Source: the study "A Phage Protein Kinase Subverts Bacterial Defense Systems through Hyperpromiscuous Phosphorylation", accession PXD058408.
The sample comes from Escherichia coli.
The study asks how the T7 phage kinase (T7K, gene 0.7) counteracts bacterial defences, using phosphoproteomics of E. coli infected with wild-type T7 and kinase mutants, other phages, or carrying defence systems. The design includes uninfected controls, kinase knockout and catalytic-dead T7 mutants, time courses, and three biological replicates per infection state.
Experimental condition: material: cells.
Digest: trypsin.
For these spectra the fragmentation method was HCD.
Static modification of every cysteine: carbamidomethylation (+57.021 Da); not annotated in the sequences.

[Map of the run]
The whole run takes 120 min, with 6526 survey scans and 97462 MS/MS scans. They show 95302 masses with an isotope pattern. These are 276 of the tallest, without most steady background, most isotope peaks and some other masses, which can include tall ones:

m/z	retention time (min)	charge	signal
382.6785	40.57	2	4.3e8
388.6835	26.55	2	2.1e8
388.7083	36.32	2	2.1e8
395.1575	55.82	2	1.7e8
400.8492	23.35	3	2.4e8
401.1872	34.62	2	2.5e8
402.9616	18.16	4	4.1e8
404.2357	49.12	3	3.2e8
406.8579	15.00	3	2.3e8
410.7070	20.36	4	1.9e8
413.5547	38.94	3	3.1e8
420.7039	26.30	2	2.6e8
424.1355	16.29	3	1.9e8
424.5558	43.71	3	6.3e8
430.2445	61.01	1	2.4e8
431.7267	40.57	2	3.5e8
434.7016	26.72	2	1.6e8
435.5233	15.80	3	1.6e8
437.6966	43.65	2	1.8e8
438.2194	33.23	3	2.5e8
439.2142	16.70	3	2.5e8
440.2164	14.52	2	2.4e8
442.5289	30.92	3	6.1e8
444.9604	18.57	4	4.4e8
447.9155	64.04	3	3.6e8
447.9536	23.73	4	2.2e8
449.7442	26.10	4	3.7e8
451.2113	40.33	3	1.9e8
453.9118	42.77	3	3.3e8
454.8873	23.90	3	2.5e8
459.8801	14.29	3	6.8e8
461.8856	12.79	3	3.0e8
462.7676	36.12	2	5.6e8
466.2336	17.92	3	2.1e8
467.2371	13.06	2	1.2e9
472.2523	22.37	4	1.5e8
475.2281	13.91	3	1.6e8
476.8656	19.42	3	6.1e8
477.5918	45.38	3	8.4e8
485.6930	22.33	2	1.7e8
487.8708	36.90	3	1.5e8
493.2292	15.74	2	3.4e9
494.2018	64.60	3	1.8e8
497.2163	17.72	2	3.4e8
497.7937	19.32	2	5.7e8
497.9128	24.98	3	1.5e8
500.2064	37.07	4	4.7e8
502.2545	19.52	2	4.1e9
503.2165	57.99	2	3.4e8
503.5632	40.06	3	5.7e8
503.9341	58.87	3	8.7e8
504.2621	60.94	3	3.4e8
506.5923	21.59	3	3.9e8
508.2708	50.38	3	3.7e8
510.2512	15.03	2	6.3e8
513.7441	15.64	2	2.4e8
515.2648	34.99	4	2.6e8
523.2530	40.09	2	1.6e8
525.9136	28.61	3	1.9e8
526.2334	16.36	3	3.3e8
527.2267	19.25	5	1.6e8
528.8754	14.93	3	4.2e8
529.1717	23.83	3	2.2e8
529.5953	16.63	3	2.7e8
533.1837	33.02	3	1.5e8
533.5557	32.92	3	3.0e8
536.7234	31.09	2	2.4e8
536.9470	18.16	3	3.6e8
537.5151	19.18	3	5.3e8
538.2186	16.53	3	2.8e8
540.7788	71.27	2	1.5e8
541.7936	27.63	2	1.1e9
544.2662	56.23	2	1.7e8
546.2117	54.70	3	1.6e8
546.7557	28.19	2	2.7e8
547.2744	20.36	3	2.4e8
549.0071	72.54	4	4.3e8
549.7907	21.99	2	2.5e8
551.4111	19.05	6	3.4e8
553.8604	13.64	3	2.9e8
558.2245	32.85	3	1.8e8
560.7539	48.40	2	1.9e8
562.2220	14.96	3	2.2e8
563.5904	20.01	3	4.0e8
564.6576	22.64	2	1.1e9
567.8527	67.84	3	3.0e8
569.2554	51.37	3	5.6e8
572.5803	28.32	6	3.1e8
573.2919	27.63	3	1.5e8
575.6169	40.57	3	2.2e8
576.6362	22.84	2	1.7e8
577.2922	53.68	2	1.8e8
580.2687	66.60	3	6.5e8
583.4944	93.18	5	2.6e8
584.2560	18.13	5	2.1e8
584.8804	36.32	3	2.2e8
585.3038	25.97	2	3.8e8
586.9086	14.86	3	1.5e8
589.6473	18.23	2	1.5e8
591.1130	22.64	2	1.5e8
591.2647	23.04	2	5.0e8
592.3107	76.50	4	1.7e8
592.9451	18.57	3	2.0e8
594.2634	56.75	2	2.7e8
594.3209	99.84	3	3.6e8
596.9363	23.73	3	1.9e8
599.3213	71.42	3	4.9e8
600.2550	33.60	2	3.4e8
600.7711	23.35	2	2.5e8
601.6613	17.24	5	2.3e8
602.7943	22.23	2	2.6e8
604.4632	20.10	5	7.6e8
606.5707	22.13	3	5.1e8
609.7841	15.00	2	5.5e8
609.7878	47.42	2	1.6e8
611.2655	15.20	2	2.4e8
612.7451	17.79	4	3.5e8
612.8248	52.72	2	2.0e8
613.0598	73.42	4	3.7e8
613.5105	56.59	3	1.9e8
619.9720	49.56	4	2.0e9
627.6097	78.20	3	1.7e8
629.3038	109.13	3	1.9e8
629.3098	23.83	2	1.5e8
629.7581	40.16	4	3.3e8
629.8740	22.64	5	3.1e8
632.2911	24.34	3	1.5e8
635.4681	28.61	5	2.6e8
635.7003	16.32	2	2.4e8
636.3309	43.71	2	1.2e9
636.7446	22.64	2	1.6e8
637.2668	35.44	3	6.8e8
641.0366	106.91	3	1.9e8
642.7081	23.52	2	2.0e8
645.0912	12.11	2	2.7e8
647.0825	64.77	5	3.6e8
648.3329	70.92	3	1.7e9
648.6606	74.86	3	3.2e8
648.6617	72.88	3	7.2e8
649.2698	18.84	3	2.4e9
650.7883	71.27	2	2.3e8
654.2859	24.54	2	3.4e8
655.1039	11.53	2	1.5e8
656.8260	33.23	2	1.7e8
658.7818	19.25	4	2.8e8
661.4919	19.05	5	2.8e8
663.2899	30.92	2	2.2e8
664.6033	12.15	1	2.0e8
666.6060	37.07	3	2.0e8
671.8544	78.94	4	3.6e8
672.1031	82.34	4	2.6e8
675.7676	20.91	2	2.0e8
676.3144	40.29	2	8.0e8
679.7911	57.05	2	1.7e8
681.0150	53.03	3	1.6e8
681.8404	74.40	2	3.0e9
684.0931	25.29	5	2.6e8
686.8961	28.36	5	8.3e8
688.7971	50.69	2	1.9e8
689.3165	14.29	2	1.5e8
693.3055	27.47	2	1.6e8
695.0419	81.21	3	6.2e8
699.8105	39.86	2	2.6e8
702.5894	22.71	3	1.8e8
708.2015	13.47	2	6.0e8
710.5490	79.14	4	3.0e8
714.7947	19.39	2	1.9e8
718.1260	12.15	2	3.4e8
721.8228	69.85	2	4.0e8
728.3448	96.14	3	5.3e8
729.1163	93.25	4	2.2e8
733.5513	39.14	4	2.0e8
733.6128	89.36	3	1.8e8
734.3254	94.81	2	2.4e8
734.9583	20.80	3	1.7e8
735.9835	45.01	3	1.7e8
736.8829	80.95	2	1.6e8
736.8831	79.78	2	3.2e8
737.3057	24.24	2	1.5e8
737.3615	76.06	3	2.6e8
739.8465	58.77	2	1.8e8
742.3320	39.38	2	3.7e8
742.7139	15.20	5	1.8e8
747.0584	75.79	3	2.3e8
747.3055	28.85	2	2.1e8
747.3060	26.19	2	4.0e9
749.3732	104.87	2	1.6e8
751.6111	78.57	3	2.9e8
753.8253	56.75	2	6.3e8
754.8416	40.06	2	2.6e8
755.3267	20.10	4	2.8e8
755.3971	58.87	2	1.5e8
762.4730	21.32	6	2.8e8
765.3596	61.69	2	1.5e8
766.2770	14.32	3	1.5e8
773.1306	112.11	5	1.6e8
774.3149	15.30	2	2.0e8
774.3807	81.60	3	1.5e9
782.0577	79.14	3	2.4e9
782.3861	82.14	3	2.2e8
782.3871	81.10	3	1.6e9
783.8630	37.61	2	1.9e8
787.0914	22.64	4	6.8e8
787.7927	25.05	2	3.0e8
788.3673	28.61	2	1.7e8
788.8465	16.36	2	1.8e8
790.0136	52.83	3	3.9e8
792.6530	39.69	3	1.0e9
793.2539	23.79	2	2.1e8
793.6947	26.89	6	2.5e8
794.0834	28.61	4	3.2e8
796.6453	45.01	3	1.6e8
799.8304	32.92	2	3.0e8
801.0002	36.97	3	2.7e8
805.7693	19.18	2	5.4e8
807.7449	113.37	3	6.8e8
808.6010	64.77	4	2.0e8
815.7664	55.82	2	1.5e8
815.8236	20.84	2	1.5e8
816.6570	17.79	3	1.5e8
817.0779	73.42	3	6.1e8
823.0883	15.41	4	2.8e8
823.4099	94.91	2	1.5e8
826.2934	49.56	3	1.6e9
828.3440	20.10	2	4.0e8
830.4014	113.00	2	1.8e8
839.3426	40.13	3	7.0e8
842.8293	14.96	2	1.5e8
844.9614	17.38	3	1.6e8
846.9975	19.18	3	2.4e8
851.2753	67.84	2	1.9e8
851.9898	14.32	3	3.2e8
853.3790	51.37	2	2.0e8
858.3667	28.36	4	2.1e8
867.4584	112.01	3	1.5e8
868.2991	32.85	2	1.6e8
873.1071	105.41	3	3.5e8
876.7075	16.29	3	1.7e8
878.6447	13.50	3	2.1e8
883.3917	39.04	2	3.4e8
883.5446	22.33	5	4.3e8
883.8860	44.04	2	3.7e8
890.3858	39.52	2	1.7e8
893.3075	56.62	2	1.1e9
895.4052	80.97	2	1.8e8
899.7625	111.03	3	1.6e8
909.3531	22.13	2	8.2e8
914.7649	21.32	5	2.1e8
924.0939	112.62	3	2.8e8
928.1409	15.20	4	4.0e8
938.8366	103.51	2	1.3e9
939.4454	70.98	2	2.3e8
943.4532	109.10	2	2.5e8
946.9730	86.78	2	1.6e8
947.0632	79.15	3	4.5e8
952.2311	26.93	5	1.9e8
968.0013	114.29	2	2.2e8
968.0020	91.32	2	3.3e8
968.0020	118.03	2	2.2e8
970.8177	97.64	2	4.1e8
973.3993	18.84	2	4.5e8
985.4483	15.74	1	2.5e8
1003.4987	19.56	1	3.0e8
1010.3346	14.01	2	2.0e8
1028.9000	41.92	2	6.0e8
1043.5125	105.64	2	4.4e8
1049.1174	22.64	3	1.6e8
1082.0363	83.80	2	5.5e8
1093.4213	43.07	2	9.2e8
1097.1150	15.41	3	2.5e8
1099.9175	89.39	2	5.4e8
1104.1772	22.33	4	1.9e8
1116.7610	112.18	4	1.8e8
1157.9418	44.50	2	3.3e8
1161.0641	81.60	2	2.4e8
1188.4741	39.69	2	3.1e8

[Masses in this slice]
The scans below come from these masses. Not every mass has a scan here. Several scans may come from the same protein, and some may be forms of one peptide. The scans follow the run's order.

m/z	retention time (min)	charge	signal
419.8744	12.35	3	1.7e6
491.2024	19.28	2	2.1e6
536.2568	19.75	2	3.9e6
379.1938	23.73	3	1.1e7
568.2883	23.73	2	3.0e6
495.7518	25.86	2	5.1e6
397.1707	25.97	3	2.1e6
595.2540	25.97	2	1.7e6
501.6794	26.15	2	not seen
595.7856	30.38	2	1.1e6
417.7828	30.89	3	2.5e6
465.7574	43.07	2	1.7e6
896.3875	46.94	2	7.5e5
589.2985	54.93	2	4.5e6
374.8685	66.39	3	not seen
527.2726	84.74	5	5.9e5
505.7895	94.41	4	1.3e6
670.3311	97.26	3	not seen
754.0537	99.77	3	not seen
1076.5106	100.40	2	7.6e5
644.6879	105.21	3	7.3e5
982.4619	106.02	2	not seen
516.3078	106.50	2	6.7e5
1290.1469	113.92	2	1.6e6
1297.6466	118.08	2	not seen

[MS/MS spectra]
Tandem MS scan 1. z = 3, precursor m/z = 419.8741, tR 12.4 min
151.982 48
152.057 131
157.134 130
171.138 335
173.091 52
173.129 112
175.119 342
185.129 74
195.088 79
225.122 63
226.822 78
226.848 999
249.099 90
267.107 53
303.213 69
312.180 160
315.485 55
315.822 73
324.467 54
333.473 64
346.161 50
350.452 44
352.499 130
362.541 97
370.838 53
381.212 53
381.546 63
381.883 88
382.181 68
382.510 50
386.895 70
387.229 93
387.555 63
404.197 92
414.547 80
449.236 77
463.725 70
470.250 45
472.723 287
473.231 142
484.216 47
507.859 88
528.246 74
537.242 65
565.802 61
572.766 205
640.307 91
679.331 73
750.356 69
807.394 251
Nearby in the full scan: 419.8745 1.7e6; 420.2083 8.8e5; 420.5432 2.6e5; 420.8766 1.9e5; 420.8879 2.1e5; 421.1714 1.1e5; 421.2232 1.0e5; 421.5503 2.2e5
What each peak is:
157.134,a2
175.119,y1
185.129,b2
225.122,y3 2+
312.180,y2
315.485,y8 3+
382.181,y10 3+
404.197,y7 2+
449.236,y3
463.725,y8-H2O 2+
472.723,y8 2+
528.246,y9-H2O 2+
537.242,y9 2+
572.766,y10 2+
679.331,y5
750.356,y6
807.394,y7
Call: LAEHGATEHHR
Assignment confidence: firm
Runners-up: none found

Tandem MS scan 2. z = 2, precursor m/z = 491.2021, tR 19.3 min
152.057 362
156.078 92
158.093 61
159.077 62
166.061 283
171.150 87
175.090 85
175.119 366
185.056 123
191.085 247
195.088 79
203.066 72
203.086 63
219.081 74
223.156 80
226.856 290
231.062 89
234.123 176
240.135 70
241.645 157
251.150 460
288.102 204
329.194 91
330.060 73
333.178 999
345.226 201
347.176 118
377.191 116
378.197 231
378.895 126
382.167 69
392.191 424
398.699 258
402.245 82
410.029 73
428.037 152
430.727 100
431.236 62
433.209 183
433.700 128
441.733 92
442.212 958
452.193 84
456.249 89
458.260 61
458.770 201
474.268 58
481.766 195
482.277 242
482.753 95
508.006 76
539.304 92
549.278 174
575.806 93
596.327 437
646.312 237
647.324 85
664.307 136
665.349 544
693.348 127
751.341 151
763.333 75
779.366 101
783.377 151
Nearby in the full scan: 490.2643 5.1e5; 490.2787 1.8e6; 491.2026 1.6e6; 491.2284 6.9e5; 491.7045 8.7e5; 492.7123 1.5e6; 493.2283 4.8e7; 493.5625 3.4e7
What each peak is:
158.093,y1-NH3
175.119,y1
203.066,a2
231.062,b2
329.194,y3
549.278,y5
664.307,y6
751.341,y7
Call: DDSDGYGPR
Assignment confidence: good
Runners-up: none found

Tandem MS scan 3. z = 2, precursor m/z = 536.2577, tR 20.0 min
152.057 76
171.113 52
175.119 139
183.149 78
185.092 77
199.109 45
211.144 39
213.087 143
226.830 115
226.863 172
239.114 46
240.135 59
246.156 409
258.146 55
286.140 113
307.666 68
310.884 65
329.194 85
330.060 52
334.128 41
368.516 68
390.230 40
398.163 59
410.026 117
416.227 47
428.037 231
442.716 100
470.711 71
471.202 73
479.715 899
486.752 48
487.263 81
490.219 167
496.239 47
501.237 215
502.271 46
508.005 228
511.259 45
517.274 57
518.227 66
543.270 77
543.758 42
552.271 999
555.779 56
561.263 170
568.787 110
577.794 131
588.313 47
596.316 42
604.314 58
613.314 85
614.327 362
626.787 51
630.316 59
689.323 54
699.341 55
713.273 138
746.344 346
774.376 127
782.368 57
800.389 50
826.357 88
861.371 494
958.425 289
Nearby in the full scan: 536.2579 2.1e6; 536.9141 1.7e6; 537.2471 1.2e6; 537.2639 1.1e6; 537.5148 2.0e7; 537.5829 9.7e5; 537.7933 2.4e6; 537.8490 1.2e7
What each peak is:
175.119,y1
183.149,a2
211.144,b2
246.156,y2
470.711,y9-H2O 2+
471.202,y9-NH3 2+
479.715,y9 2+
561.263,y5
689.323,y6
746.344,y7
826.357,b8
861.371,y8
958.425,y9
Call: IPDGQAEDAR
Assignment confidence: firm
Runners-up: none found

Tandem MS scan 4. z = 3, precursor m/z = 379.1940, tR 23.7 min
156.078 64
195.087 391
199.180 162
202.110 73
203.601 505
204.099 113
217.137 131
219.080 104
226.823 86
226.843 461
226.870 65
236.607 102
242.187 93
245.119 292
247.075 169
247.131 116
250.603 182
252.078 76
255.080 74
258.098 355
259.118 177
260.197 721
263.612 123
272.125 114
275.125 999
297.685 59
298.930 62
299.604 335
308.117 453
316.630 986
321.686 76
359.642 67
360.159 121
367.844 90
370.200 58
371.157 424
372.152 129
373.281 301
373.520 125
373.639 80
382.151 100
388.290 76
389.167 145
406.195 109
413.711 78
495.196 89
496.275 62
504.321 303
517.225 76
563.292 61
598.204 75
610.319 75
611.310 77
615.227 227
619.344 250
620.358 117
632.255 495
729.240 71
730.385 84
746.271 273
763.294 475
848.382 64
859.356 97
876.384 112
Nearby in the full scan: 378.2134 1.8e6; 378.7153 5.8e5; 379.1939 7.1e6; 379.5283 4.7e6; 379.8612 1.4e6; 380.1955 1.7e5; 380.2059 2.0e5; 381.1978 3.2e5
What each peak is:
195.087,b3 2+
219.080,internal DM-CO
242.187,y2-H2O
247.075,internal DM
247.131,a2
250.603,b4-NH3 2+
259.118,b4 2+
260.197,y2
275.125,b2
308.117,b5-NH3 2+
316.630,b5 2+
360.159,internal DMI
371.157,b3-H2O
373.281,y3
373.520,prec-NH3 3+
373.639,b6-NH3 2+
382.151,b6 2+
389.167,b3
495.196,internal HNQD
504.321,y4
517.225,b4
615.227,b5-NH3
619.344,y5
632.255,b5
730.385,y6-NH3
746.271,b6-NH3
763.294,b6
848.382,a7
859.356,b7-NH3
876.384,b7
Call: HHNQDMIIK
Assignment confidence: firm
Runners-up: none found

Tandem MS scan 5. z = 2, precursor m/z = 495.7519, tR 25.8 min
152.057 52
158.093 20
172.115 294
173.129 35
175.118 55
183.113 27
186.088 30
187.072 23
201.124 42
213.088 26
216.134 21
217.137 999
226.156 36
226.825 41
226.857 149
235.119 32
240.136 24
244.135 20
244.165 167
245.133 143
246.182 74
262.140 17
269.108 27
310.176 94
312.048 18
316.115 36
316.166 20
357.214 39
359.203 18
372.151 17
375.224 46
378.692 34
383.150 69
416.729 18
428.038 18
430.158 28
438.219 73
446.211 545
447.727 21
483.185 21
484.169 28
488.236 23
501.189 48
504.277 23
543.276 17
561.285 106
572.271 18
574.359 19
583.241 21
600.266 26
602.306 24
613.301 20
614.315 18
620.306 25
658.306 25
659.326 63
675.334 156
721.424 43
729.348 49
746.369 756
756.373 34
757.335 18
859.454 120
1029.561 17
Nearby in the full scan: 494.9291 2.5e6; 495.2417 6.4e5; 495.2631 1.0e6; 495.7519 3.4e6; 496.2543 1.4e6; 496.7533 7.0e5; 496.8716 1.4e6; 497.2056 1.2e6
What each peak is:
158.093,internal AN-CO
186.088,internal AN
187.072,internal GE
217.137,a2
245.133,b2
246.182,y2
316.115,internal GEE
316.166,b3
357.214,y3-H2O
372.151,internal ANGE
375.224,y3
430.158,internal NGEE
543.276,y5-H2O
561.285,y5
658.306,y6-NH3
675.334,y6
729.348,y7-NH3
746.369,y7
859.454,y8
Call: MIANGEEVK
Assignment confidence: firm
Runners-up: none found

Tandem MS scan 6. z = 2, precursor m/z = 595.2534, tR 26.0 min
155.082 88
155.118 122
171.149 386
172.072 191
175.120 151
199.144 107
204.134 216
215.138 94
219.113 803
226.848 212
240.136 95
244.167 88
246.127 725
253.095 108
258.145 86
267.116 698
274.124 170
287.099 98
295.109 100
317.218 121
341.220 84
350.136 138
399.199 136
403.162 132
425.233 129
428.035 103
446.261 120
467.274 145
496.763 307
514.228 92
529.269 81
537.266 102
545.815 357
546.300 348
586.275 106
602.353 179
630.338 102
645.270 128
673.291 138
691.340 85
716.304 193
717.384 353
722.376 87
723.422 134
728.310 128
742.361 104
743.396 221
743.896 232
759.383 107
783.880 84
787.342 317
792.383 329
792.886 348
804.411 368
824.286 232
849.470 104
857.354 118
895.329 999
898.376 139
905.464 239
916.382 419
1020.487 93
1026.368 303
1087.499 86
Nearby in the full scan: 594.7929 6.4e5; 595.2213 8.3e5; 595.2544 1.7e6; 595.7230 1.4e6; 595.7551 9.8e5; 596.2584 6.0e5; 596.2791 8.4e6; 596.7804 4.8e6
What each peak is:
246.127,a2
274.124,b2
350.136,y6-NH3 2+
399.199,y3
403.162,b3
514.228,y4
645.270,y5
716.304,y6
787.342,y7
898.376,y8-H2O
916.382,y8
Call: CLEAAMDHDK
Assignment confidence: firm
Runners-up: none found

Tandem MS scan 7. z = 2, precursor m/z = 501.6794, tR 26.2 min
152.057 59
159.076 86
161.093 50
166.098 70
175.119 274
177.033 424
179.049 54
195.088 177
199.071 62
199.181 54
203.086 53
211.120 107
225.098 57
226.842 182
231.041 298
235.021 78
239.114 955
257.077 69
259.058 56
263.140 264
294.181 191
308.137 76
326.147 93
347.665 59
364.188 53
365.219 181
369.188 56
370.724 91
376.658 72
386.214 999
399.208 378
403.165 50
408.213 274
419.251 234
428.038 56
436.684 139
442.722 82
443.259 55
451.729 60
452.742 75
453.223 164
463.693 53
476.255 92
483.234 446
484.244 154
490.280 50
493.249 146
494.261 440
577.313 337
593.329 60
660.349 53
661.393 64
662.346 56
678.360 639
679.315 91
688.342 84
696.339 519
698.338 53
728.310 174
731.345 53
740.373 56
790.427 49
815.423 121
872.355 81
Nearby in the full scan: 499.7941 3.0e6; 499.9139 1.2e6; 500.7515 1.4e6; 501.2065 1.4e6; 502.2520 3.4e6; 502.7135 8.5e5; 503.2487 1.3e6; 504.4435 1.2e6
What each peak is: none
Call: unknown
Some peaks fit a peptide that may have been co-isolated: TSHTSIMAR, 2+, precursor 502.25. Ions: y1 175.119, b3 326.147, y4 490.280, y5 577.313, y6 678.360, y7 815.423

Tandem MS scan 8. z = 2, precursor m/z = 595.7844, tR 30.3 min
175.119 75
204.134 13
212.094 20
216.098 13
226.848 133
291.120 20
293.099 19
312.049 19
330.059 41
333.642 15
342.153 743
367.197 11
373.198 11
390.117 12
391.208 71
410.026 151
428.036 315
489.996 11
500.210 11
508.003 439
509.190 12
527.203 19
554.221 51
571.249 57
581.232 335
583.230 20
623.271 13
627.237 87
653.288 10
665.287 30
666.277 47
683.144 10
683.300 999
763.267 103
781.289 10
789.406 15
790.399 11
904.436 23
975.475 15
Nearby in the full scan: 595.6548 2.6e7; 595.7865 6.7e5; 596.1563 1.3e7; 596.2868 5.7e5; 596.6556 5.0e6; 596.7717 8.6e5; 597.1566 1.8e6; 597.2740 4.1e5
What each peak is:
175.119,y1
216.098,b2
683.300,b8-NH3
789.406,y8
904.436,y9
975.475,y10
Call: NTADGAAVNAMR
Assignment confidence: good
Runners-up: none found

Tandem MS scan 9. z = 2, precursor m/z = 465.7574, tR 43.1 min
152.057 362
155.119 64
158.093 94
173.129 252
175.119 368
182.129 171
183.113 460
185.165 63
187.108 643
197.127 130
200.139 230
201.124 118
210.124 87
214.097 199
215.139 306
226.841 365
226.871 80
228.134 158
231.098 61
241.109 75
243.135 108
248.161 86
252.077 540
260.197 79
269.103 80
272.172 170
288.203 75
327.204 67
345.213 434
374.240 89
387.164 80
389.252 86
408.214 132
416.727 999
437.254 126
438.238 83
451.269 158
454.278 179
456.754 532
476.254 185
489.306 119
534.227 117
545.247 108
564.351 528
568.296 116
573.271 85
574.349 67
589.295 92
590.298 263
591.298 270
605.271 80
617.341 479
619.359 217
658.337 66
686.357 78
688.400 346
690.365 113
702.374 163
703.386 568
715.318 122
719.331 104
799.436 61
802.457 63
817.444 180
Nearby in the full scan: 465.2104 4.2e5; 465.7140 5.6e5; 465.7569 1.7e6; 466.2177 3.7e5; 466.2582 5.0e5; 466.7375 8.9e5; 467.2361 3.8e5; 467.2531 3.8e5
What each peak is:
200.139,a2
210.124,b2-H2O
228.134,b2
248.161,y2
327.204,y3-H2O
345.213,y3
437.254,b4-H2O
438.238,b4-NH3
456.754,prec-H2O 2+
476.254,y4
568.296,b5-H2O
573.271,y5-NH3
590.298,y5
686.357,y6-NH3
703.386,y6
802.457,y7
Call: QVLNMPTK
Assignment confidence: firm
Runners-up: none found

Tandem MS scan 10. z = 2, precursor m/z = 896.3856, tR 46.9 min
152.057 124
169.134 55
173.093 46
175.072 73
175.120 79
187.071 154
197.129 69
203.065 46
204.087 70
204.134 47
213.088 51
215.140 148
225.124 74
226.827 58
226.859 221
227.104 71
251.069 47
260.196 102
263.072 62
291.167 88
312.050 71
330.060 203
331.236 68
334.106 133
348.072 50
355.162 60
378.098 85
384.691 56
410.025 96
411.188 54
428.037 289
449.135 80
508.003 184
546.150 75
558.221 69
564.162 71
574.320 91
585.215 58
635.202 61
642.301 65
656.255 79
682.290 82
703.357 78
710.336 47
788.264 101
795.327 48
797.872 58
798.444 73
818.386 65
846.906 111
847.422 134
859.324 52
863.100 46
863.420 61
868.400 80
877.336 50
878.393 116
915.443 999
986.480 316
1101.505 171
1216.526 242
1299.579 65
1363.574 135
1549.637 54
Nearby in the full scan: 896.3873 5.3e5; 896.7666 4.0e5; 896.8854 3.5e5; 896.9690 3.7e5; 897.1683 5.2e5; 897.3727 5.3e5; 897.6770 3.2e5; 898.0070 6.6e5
What each peak is:
187.071,internal GE
213.088,internal PD
215.140,a2
225.124,b2-H2O
260.196,y2
263.072,internal M[+15.9949]D
331.236,y3
334.106,internal GEM[+15.9949]
378.098,internal M[+15.9949]DD
411.188,b4-H2O
449.135,internal GEM[+15.9949]D
558.221,b5-H2O
574.320,y5
585.215,internal PDENE
656.255,internal PDENEA
682.290,y12 2+
703.357,y6
788.264,b7-H2O
818.386,y7
859.324,b8-H2O
877.336,b8
915.443,y8
986.480,y9
1101.505,y10
1216.526,y11
1299.579,y12-CH4SO
1363.574,y12
1549.637,y14
Call: ELGEM[+15.9949]DDAPDENEALK
Assignment confidence: firm
Runners-up: none found

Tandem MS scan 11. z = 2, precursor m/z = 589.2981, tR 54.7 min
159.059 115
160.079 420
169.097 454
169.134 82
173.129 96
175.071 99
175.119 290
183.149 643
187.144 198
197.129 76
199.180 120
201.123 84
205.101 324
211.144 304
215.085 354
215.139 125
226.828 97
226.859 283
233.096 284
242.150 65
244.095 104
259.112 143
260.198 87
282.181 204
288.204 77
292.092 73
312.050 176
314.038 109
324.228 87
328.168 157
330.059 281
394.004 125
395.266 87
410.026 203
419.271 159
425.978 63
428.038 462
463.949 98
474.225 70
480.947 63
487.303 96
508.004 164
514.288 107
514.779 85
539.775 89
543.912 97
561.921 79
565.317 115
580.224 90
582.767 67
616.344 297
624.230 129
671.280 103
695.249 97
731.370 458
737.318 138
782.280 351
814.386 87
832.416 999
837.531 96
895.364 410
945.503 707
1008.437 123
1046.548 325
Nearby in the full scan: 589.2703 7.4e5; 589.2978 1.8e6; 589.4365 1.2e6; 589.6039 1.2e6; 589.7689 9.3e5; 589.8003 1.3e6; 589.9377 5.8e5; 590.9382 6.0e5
What each peak is:
175.119,y1
205.101,a2
215.085,b2-H2O
233.096,b2
288.204,y2
328.168,b3-H2O
487.303,y4
514.779,y9-H2O 2+
616.344,y5
731.370,y6
832.416,y7
945.503,y8
1046.548,y9
Call: MTLTDEQALR
Assignment confidence: firm
Runners-up: none found

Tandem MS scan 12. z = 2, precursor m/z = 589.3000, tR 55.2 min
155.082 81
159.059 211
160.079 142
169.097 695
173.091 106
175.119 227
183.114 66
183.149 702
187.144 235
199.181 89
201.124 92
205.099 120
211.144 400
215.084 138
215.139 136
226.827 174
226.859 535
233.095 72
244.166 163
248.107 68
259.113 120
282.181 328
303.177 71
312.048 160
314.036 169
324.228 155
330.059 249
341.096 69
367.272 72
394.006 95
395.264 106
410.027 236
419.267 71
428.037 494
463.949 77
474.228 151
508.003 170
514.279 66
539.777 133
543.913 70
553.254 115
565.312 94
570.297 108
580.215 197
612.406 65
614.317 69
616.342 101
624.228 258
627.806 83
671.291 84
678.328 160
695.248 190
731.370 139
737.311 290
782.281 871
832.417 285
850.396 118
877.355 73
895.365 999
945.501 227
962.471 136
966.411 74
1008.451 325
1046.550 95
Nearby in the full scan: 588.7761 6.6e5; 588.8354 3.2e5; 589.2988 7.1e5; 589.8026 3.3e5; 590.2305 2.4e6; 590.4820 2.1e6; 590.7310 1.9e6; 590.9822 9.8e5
The same precursor as scan 11. Recurring here: scan 11's b2, y1, y5, y6, y7, y8 and y9.
What each peak is:
175.119,y1
205.099,a2
215.084,b2-H2O
233.095,b2
616.342,y5
731.370,y6
832.417,y7
945.501,y8
1046.550,y9
Call: MTLTDEQALR
Assignment confidence: good
Runners-up: none found

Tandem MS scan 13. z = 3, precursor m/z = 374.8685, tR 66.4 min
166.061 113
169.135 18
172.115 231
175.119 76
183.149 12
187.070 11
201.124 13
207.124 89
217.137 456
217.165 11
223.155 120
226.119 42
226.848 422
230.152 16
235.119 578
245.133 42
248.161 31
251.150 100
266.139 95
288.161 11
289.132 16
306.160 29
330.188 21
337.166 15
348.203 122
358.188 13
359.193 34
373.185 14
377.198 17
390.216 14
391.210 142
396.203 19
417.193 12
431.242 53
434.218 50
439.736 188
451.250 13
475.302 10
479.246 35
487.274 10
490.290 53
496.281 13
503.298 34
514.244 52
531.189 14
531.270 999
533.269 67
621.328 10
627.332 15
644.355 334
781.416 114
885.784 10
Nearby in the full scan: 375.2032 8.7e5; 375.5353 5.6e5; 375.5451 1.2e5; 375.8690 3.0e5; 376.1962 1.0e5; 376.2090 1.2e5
What each peak is:
175.119,y1
207.124,internal PH-CO
217.137,a2
223.155,internal HI-CO
226.119,internal PQ
235.119,internal PH
245.133,b2
251.150,internal HI
266.139,y4 2+
289.132,y2-NH3
306.160,y2
348.203,internal LPH
391.210,y6 2+
417.193,y3-NH3
434.218,y3
439.736,y7 2+
451.250,a4
479.246,b4
496.281,y8 2+
514.244,y4-NH3
531.270,y4
627.332,y5-NH3
644.355,y5
781.416,y6
Call: MLPHIPQMR
Assignment confidence: firm
Runners-up: none found

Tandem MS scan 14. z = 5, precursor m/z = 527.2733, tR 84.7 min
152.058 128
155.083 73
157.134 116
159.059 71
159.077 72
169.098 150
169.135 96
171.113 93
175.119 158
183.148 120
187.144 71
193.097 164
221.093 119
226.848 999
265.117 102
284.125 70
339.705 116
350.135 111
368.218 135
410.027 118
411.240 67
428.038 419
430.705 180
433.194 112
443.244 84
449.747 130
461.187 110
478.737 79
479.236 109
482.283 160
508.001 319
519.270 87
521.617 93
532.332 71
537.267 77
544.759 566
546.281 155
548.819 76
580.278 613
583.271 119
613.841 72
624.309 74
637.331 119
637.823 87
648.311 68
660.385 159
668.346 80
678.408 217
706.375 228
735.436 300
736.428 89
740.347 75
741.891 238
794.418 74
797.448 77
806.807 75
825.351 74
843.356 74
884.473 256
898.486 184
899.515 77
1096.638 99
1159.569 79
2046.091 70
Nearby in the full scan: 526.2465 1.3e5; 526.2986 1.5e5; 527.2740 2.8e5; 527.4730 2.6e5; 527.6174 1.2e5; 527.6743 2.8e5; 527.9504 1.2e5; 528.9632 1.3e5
What each peak is:
157.134,a2
175.119,y1
339.705,y6 2+
350.135,internal GYE
368.218,y7 2+
411.240,y3
430.705,b8 2+
449.747,y8 2+
478.737,b9-NH3 2+
482.283,y4
544.759,b10 2+
580.278,b11 2+
624.309,y11 2+
678.408,y6
735.436,y7
898.486,y8
1159.569,b11
Call: IAGHHSQEIDAILGYEYGPVAVHR
Assignment confidence: good
Runners-up: none found

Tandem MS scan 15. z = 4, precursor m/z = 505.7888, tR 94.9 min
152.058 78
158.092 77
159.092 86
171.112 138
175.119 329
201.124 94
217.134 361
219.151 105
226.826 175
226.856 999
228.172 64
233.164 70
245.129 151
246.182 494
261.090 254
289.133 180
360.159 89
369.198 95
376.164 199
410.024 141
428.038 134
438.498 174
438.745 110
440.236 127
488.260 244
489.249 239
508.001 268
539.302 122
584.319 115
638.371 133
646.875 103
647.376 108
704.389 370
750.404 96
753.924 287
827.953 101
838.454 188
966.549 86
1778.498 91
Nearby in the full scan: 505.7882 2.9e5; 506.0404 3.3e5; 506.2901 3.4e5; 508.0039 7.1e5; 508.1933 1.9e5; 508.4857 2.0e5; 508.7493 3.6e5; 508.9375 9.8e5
What each peak is:
158.092,y1-NH3
171.112,b2
175.119,y1
369.198,y3
438.498,y17 4+
438.745,y17 4+ M+1
440.236,y4
539.302,y5
584.319,y17 3+
638.371,y6
646.875,y13 2+
647.376,y13 2+ M+1
704.389,y14 2+
753.924,y15 2+
838.454,y8
966.549,y9
Call: IGVPFVDGGVIKAEVVAHGR
Assignment confidence: firm
Runners-up: none found

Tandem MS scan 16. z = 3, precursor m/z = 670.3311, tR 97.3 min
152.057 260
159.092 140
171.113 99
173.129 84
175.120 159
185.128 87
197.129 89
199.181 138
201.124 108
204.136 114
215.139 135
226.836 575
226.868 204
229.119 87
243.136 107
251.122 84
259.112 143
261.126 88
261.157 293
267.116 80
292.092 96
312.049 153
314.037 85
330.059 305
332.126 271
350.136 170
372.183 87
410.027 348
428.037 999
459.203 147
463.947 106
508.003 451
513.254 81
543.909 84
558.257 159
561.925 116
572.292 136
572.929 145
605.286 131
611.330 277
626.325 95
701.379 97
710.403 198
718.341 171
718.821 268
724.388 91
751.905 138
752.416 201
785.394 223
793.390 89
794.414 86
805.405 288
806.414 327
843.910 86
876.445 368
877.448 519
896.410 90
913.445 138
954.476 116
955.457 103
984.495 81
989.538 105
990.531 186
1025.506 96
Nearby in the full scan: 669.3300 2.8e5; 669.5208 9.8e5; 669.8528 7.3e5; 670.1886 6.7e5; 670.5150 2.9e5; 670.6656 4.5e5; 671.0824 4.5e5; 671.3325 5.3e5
What each peak is:
513.254,b9 2+
611.330,b5
710.403,b6
785.394,y7
896.410,y8-NH3
913.445,y8
954.476,b8
984.495,y9
1025.506,b9
Call: HNLFVVEDAAQGVMSTYK
Assignment confidence: good
Runners-up: none found

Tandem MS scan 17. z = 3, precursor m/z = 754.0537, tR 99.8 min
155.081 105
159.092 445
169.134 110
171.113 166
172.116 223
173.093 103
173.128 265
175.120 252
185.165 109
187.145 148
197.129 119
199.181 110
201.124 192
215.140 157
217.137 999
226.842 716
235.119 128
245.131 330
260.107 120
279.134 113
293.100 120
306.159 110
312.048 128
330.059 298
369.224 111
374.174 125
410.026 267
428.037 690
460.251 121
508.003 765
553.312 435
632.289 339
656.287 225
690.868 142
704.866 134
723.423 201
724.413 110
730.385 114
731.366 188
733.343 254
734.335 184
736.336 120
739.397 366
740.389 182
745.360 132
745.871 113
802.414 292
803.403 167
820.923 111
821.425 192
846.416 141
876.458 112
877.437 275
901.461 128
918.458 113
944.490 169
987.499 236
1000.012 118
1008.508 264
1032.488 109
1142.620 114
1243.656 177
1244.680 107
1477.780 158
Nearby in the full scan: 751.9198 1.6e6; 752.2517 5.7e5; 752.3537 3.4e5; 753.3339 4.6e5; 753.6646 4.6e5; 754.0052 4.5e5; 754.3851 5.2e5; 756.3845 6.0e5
What each peak is:
175.120,y1
217.137,a2
245.131,b2
279.134,y5-H2O 2+
374.174,b3
460.251,y4
690.868,y13 2+
730.385,y14-H2O 2+
731.366,y7
739.397,y14 2+
802.414,y8
820.923,y15 2+
821.425,y15 2+ M+1
901.461,y9
1000.012,y18-NH3 2+
1008.508,y18 2+
1142.620,y11
1243.656,y12
1477.780,y14
Call: MIEFVYPHTQLVAGVDEVGR
Assignment confidence: firm
Runners-up: none found

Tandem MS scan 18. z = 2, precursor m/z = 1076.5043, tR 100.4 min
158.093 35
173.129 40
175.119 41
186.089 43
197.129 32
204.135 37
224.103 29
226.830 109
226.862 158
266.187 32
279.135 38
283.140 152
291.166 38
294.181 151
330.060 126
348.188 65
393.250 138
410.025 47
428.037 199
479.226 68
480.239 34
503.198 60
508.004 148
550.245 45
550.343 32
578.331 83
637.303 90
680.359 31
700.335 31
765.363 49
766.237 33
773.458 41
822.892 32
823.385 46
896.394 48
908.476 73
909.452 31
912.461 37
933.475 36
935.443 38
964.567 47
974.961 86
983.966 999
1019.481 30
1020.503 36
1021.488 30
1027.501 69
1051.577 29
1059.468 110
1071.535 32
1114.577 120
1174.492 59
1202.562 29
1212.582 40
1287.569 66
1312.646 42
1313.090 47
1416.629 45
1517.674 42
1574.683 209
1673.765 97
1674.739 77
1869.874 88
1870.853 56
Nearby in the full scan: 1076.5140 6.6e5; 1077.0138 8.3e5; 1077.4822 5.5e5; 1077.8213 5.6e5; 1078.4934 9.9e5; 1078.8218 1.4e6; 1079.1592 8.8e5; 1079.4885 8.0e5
What each peak is:
158.093,a2
186.089,b2
197.129,internal PV
204.135,y2
283.140,b3
291.166,y3
294.181,internal PPV
348.188,y4
393.250,internal PPVV
479.226,y5
578.331,b6
637.303,y7
765.363,y8
896.394,y9
935.443,y18 2+
974.961,y19-H2O 2+
983.966,y19 2+
1019.481,y20 2+
1059.468,y10
1174.492,y11
1287.569,y12
1416.629,y13
1517.674,y14
1574.683,y15
1673.765,b16
1869.874,y18
Call: NAPPVVGTELDYMQSAMGSGK
Assignment confidence: firm
Runners-up: none found

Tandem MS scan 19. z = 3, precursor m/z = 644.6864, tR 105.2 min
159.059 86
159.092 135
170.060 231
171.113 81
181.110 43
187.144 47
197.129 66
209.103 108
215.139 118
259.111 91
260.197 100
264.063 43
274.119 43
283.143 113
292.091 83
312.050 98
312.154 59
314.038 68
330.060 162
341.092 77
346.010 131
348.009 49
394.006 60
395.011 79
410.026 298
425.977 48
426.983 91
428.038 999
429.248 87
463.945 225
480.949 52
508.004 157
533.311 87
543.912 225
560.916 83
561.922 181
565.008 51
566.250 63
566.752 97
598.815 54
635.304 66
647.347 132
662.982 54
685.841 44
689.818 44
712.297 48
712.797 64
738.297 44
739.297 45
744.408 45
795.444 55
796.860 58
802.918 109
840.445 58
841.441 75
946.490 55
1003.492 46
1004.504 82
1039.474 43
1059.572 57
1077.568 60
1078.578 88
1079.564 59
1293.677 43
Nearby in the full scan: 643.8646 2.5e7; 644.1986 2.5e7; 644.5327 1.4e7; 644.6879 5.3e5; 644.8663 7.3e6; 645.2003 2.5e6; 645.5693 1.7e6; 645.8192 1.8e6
What each peak is:
187.144,a2
197.129,b2-H2O
215.139,b2
598.815,y10 2+
647.347,y11 2+
802.918,y14 2+
946.490,y8
1059.572,y9
1293.677,y11
Call: ITLPVDPHLEITEIADR
Assignment confidence: good
Runners-up: none found

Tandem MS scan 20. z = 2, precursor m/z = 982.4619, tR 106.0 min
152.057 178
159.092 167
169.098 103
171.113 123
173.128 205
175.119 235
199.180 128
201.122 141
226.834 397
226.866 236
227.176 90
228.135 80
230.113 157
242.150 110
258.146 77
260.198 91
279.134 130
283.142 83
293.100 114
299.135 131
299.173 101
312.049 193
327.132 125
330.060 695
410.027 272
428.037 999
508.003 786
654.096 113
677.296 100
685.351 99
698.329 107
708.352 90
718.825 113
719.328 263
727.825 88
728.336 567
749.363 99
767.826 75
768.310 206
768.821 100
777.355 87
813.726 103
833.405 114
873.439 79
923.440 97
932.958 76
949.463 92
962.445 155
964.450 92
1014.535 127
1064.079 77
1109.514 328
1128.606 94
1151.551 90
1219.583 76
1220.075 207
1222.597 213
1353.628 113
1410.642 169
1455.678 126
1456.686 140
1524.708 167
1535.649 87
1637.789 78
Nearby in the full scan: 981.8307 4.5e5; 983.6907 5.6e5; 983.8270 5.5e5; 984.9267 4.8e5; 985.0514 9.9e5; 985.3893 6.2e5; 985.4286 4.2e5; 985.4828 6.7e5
What each peak is:
175.119,y1
299.135,a2
327.132,b2
833.405,y7
962.445,y8
1109.514,y9
1222.597,y10
1353.628,y11
1410.642,y12
1524.708,y13
1637.789,y14
Call: YYLNGMLFETEGEELR
Assignment confidence: firm
Runners-up: none found

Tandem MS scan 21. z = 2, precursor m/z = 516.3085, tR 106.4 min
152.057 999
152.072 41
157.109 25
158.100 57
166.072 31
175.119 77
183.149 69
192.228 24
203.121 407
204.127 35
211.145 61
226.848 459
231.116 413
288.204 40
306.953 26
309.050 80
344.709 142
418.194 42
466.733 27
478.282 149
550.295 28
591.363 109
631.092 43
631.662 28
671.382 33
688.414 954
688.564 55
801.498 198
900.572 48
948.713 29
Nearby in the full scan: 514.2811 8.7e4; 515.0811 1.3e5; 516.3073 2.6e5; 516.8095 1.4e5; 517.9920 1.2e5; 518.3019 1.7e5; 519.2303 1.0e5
What each peak is:
157.109,y1-H2O
175.119,y1
183.149,internal IP-CO
203.121,a2
211.145,internal IP
231.116,b2
344.709,y6 2+
478.282,y4
591.363,y5
671.382,y6-NH3
688.414,y6
801.498,y7
900.572,y8
Call: MVIPLFVGR
Assignment confidence: firm
Runners-up: none found

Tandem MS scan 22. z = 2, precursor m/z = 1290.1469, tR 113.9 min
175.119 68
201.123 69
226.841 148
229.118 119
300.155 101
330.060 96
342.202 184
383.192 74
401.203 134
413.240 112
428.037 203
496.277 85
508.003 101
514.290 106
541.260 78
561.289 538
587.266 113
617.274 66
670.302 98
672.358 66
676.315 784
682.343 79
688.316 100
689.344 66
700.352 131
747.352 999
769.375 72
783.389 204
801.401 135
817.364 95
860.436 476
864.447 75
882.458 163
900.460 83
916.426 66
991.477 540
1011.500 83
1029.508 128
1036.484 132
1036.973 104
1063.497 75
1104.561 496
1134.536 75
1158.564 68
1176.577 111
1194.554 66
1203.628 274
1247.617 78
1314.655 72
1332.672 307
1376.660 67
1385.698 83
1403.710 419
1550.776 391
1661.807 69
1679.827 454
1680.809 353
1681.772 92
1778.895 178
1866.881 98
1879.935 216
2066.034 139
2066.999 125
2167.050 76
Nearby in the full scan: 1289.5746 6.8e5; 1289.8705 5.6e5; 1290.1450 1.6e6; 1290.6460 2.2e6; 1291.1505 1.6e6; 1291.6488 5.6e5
What each peak is:
201.123,a2
229.118,b2
300.155,internal DIA
342.202,b3
401.203,internal DIAT
413.240,b4
496.277,b5-H2O
514.290,b5
561.289,y5
672.358,a7
676.315,y6
682.343,b7-H2O
700.352,b7
747.352,y7
783.389,b8-H2O
801.401,b8
860.436,y8
882.458,b9-H2O
900.460,b9
991.477,y9
1011.500,b10-H2O
1029.508,b10
1104.561,y10
1158.564,b11-H2O
1176.577,b11
1203.628,y11
1247.617,b12
1314.655,y12-H2O
1332.672,y12
1376.660,b13
1385.698,y13-H2O
1403.710,y13
1550.776,y14
1661.807,y15-H2O
1679.827,y15
1778.895,y16
1879.935,y17
2167.050,y20
Call: LDIATGETVEFAEVLMIAN[+0.9840]GEEVK
Assignment confidence: firm
Runners-up: none found

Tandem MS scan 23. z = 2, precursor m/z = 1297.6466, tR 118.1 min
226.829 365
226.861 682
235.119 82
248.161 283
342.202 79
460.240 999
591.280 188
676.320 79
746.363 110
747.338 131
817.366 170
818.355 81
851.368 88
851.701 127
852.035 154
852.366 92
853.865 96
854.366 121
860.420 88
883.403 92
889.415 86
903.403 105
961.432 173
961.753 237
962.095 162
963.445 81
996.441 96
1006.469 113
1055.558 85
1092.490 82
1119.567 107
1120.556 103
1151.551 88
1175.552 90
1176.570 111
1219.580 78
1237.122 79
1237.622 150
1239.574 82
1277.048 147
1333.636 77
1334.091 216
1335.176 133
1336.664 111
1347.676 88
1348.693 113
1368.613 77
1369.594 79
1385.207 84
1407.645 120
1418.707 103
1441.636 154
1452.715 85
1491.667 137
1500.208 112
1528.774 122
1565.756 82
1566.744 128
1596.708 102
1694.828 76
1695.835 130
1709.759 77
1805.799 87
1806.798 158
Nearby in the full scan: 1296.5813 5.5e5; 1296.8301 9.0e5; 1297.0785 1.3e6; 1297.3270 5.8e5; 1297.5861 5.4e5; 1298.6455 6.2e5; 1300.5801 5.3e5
Relative to scan 22, this peptide measures about 15.00 Da heavier. The peaks in common include scan 22's b3 and b11. Moved by the same mass: scan 22's y9 to 1006.469, y10 to 1119.567, y12 to 1347.676, y13 to 1418.707, y14 to 1565.756.
What each peak is:
342.202,b3
746.363,y7
1006.469,y9
1119.567,y10
1176.570,b11
1347.676,y12
1418.707,y13
1565.756,y14
1694.828,y15
1695.835,y15 M+1
Call: LDIATGETVEFAEVLM[+15.9949]IANGEEVK
Assignment confidence: good
Runners-up: none found

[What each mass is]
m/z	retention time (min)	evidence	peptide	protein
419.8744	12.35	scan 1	LAEHGATEHHR	rnhB
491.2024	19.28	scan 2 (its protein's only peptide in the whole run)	DDSDGYGPR	ydcF (rests on one peptide)
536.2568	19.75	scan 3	IPDGQAEDAR	aldA
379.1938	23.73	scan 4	HHNQDMIIK	rimM
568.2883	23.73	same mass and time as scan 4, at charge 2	HHNQDMIIK	rimM
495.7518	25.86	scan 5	MIANGEEVK	rplU
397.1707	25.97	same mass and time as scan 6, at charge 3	CLEAAMDHDK	lon
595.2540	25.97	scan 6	CLEAAMDHDK	lon
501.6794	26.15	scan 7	no label	-
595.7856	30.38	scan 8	NTADGAAVNAMR	glpX
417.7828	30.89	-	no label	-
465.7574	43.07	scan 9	QVLNMPTK	ubiD
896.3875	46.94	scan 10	ELGEM[+15.9949]DDAPDENEALK	lon
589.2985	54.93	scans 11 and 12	MTLTDEQALR	-
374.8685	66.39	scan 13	MLPHIPQMR	ispF
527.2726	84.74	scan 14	IAGHHSQEIDAILGYEYGPVAVHR	proB
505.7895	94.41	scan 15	IGVPFVDGGVIKAEVVAHGR	rplU
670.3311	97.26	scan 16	HNLFVVEDAAQGVMSTYK	wecE
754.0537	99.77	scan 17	MIEFVYPHTQLVAGVDEVGR	rnhB
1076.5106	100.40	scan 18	NAPPVVGTELDYMQSAMGSGK	wecE
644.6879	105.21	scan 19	ITLPVDPHLEITEIADR	ubiD
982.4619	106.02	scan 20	YYLNGMLFETEGEELR	dnaN
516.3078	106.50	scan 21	MVIPLFVGR	lon
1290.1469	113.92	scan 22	LDIATGETVEFAEVLMIAN[+0.9840]GEEVK	rplU
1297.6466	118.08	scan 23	LDIATGETVEFAEVLM[+15.9949]IANGEEVK	rplU

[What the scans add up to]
- Scans 1 and 17: 2 peptides of Ribonuclease HII (rnhB, Q8X8X6). These scans cover residues 1-20 and 174-184 of its 198 residues.
- Scans 5, 15, 22 and 23: 3 peptides of Large ribosomal subunit protein bL21 (rplU, P0AG49). These scans cover residues 25-68 of its 103 residues.
- Scans 6, 10 and 21: 3 peptides of Lon protease (lon, P0A9M0). These scans cover residues 25-33, 39-48 and 240-255 of its 784 residues.
- Scans 9 and 19: 2 peptides of 3-octaprenyl-4-hydroxybenzoate carboxy-lyase (ubiD, P58194). These scans cover residues 25-41 and 116-123 of its 497 residues.
- Scans 16 and 18: 2 peptides of dTDP-4-amino-4,6-dideoxygalactose transaminase (wecE, P27833). These scans cover residues 5-25 and 145-162 of its 376 residues.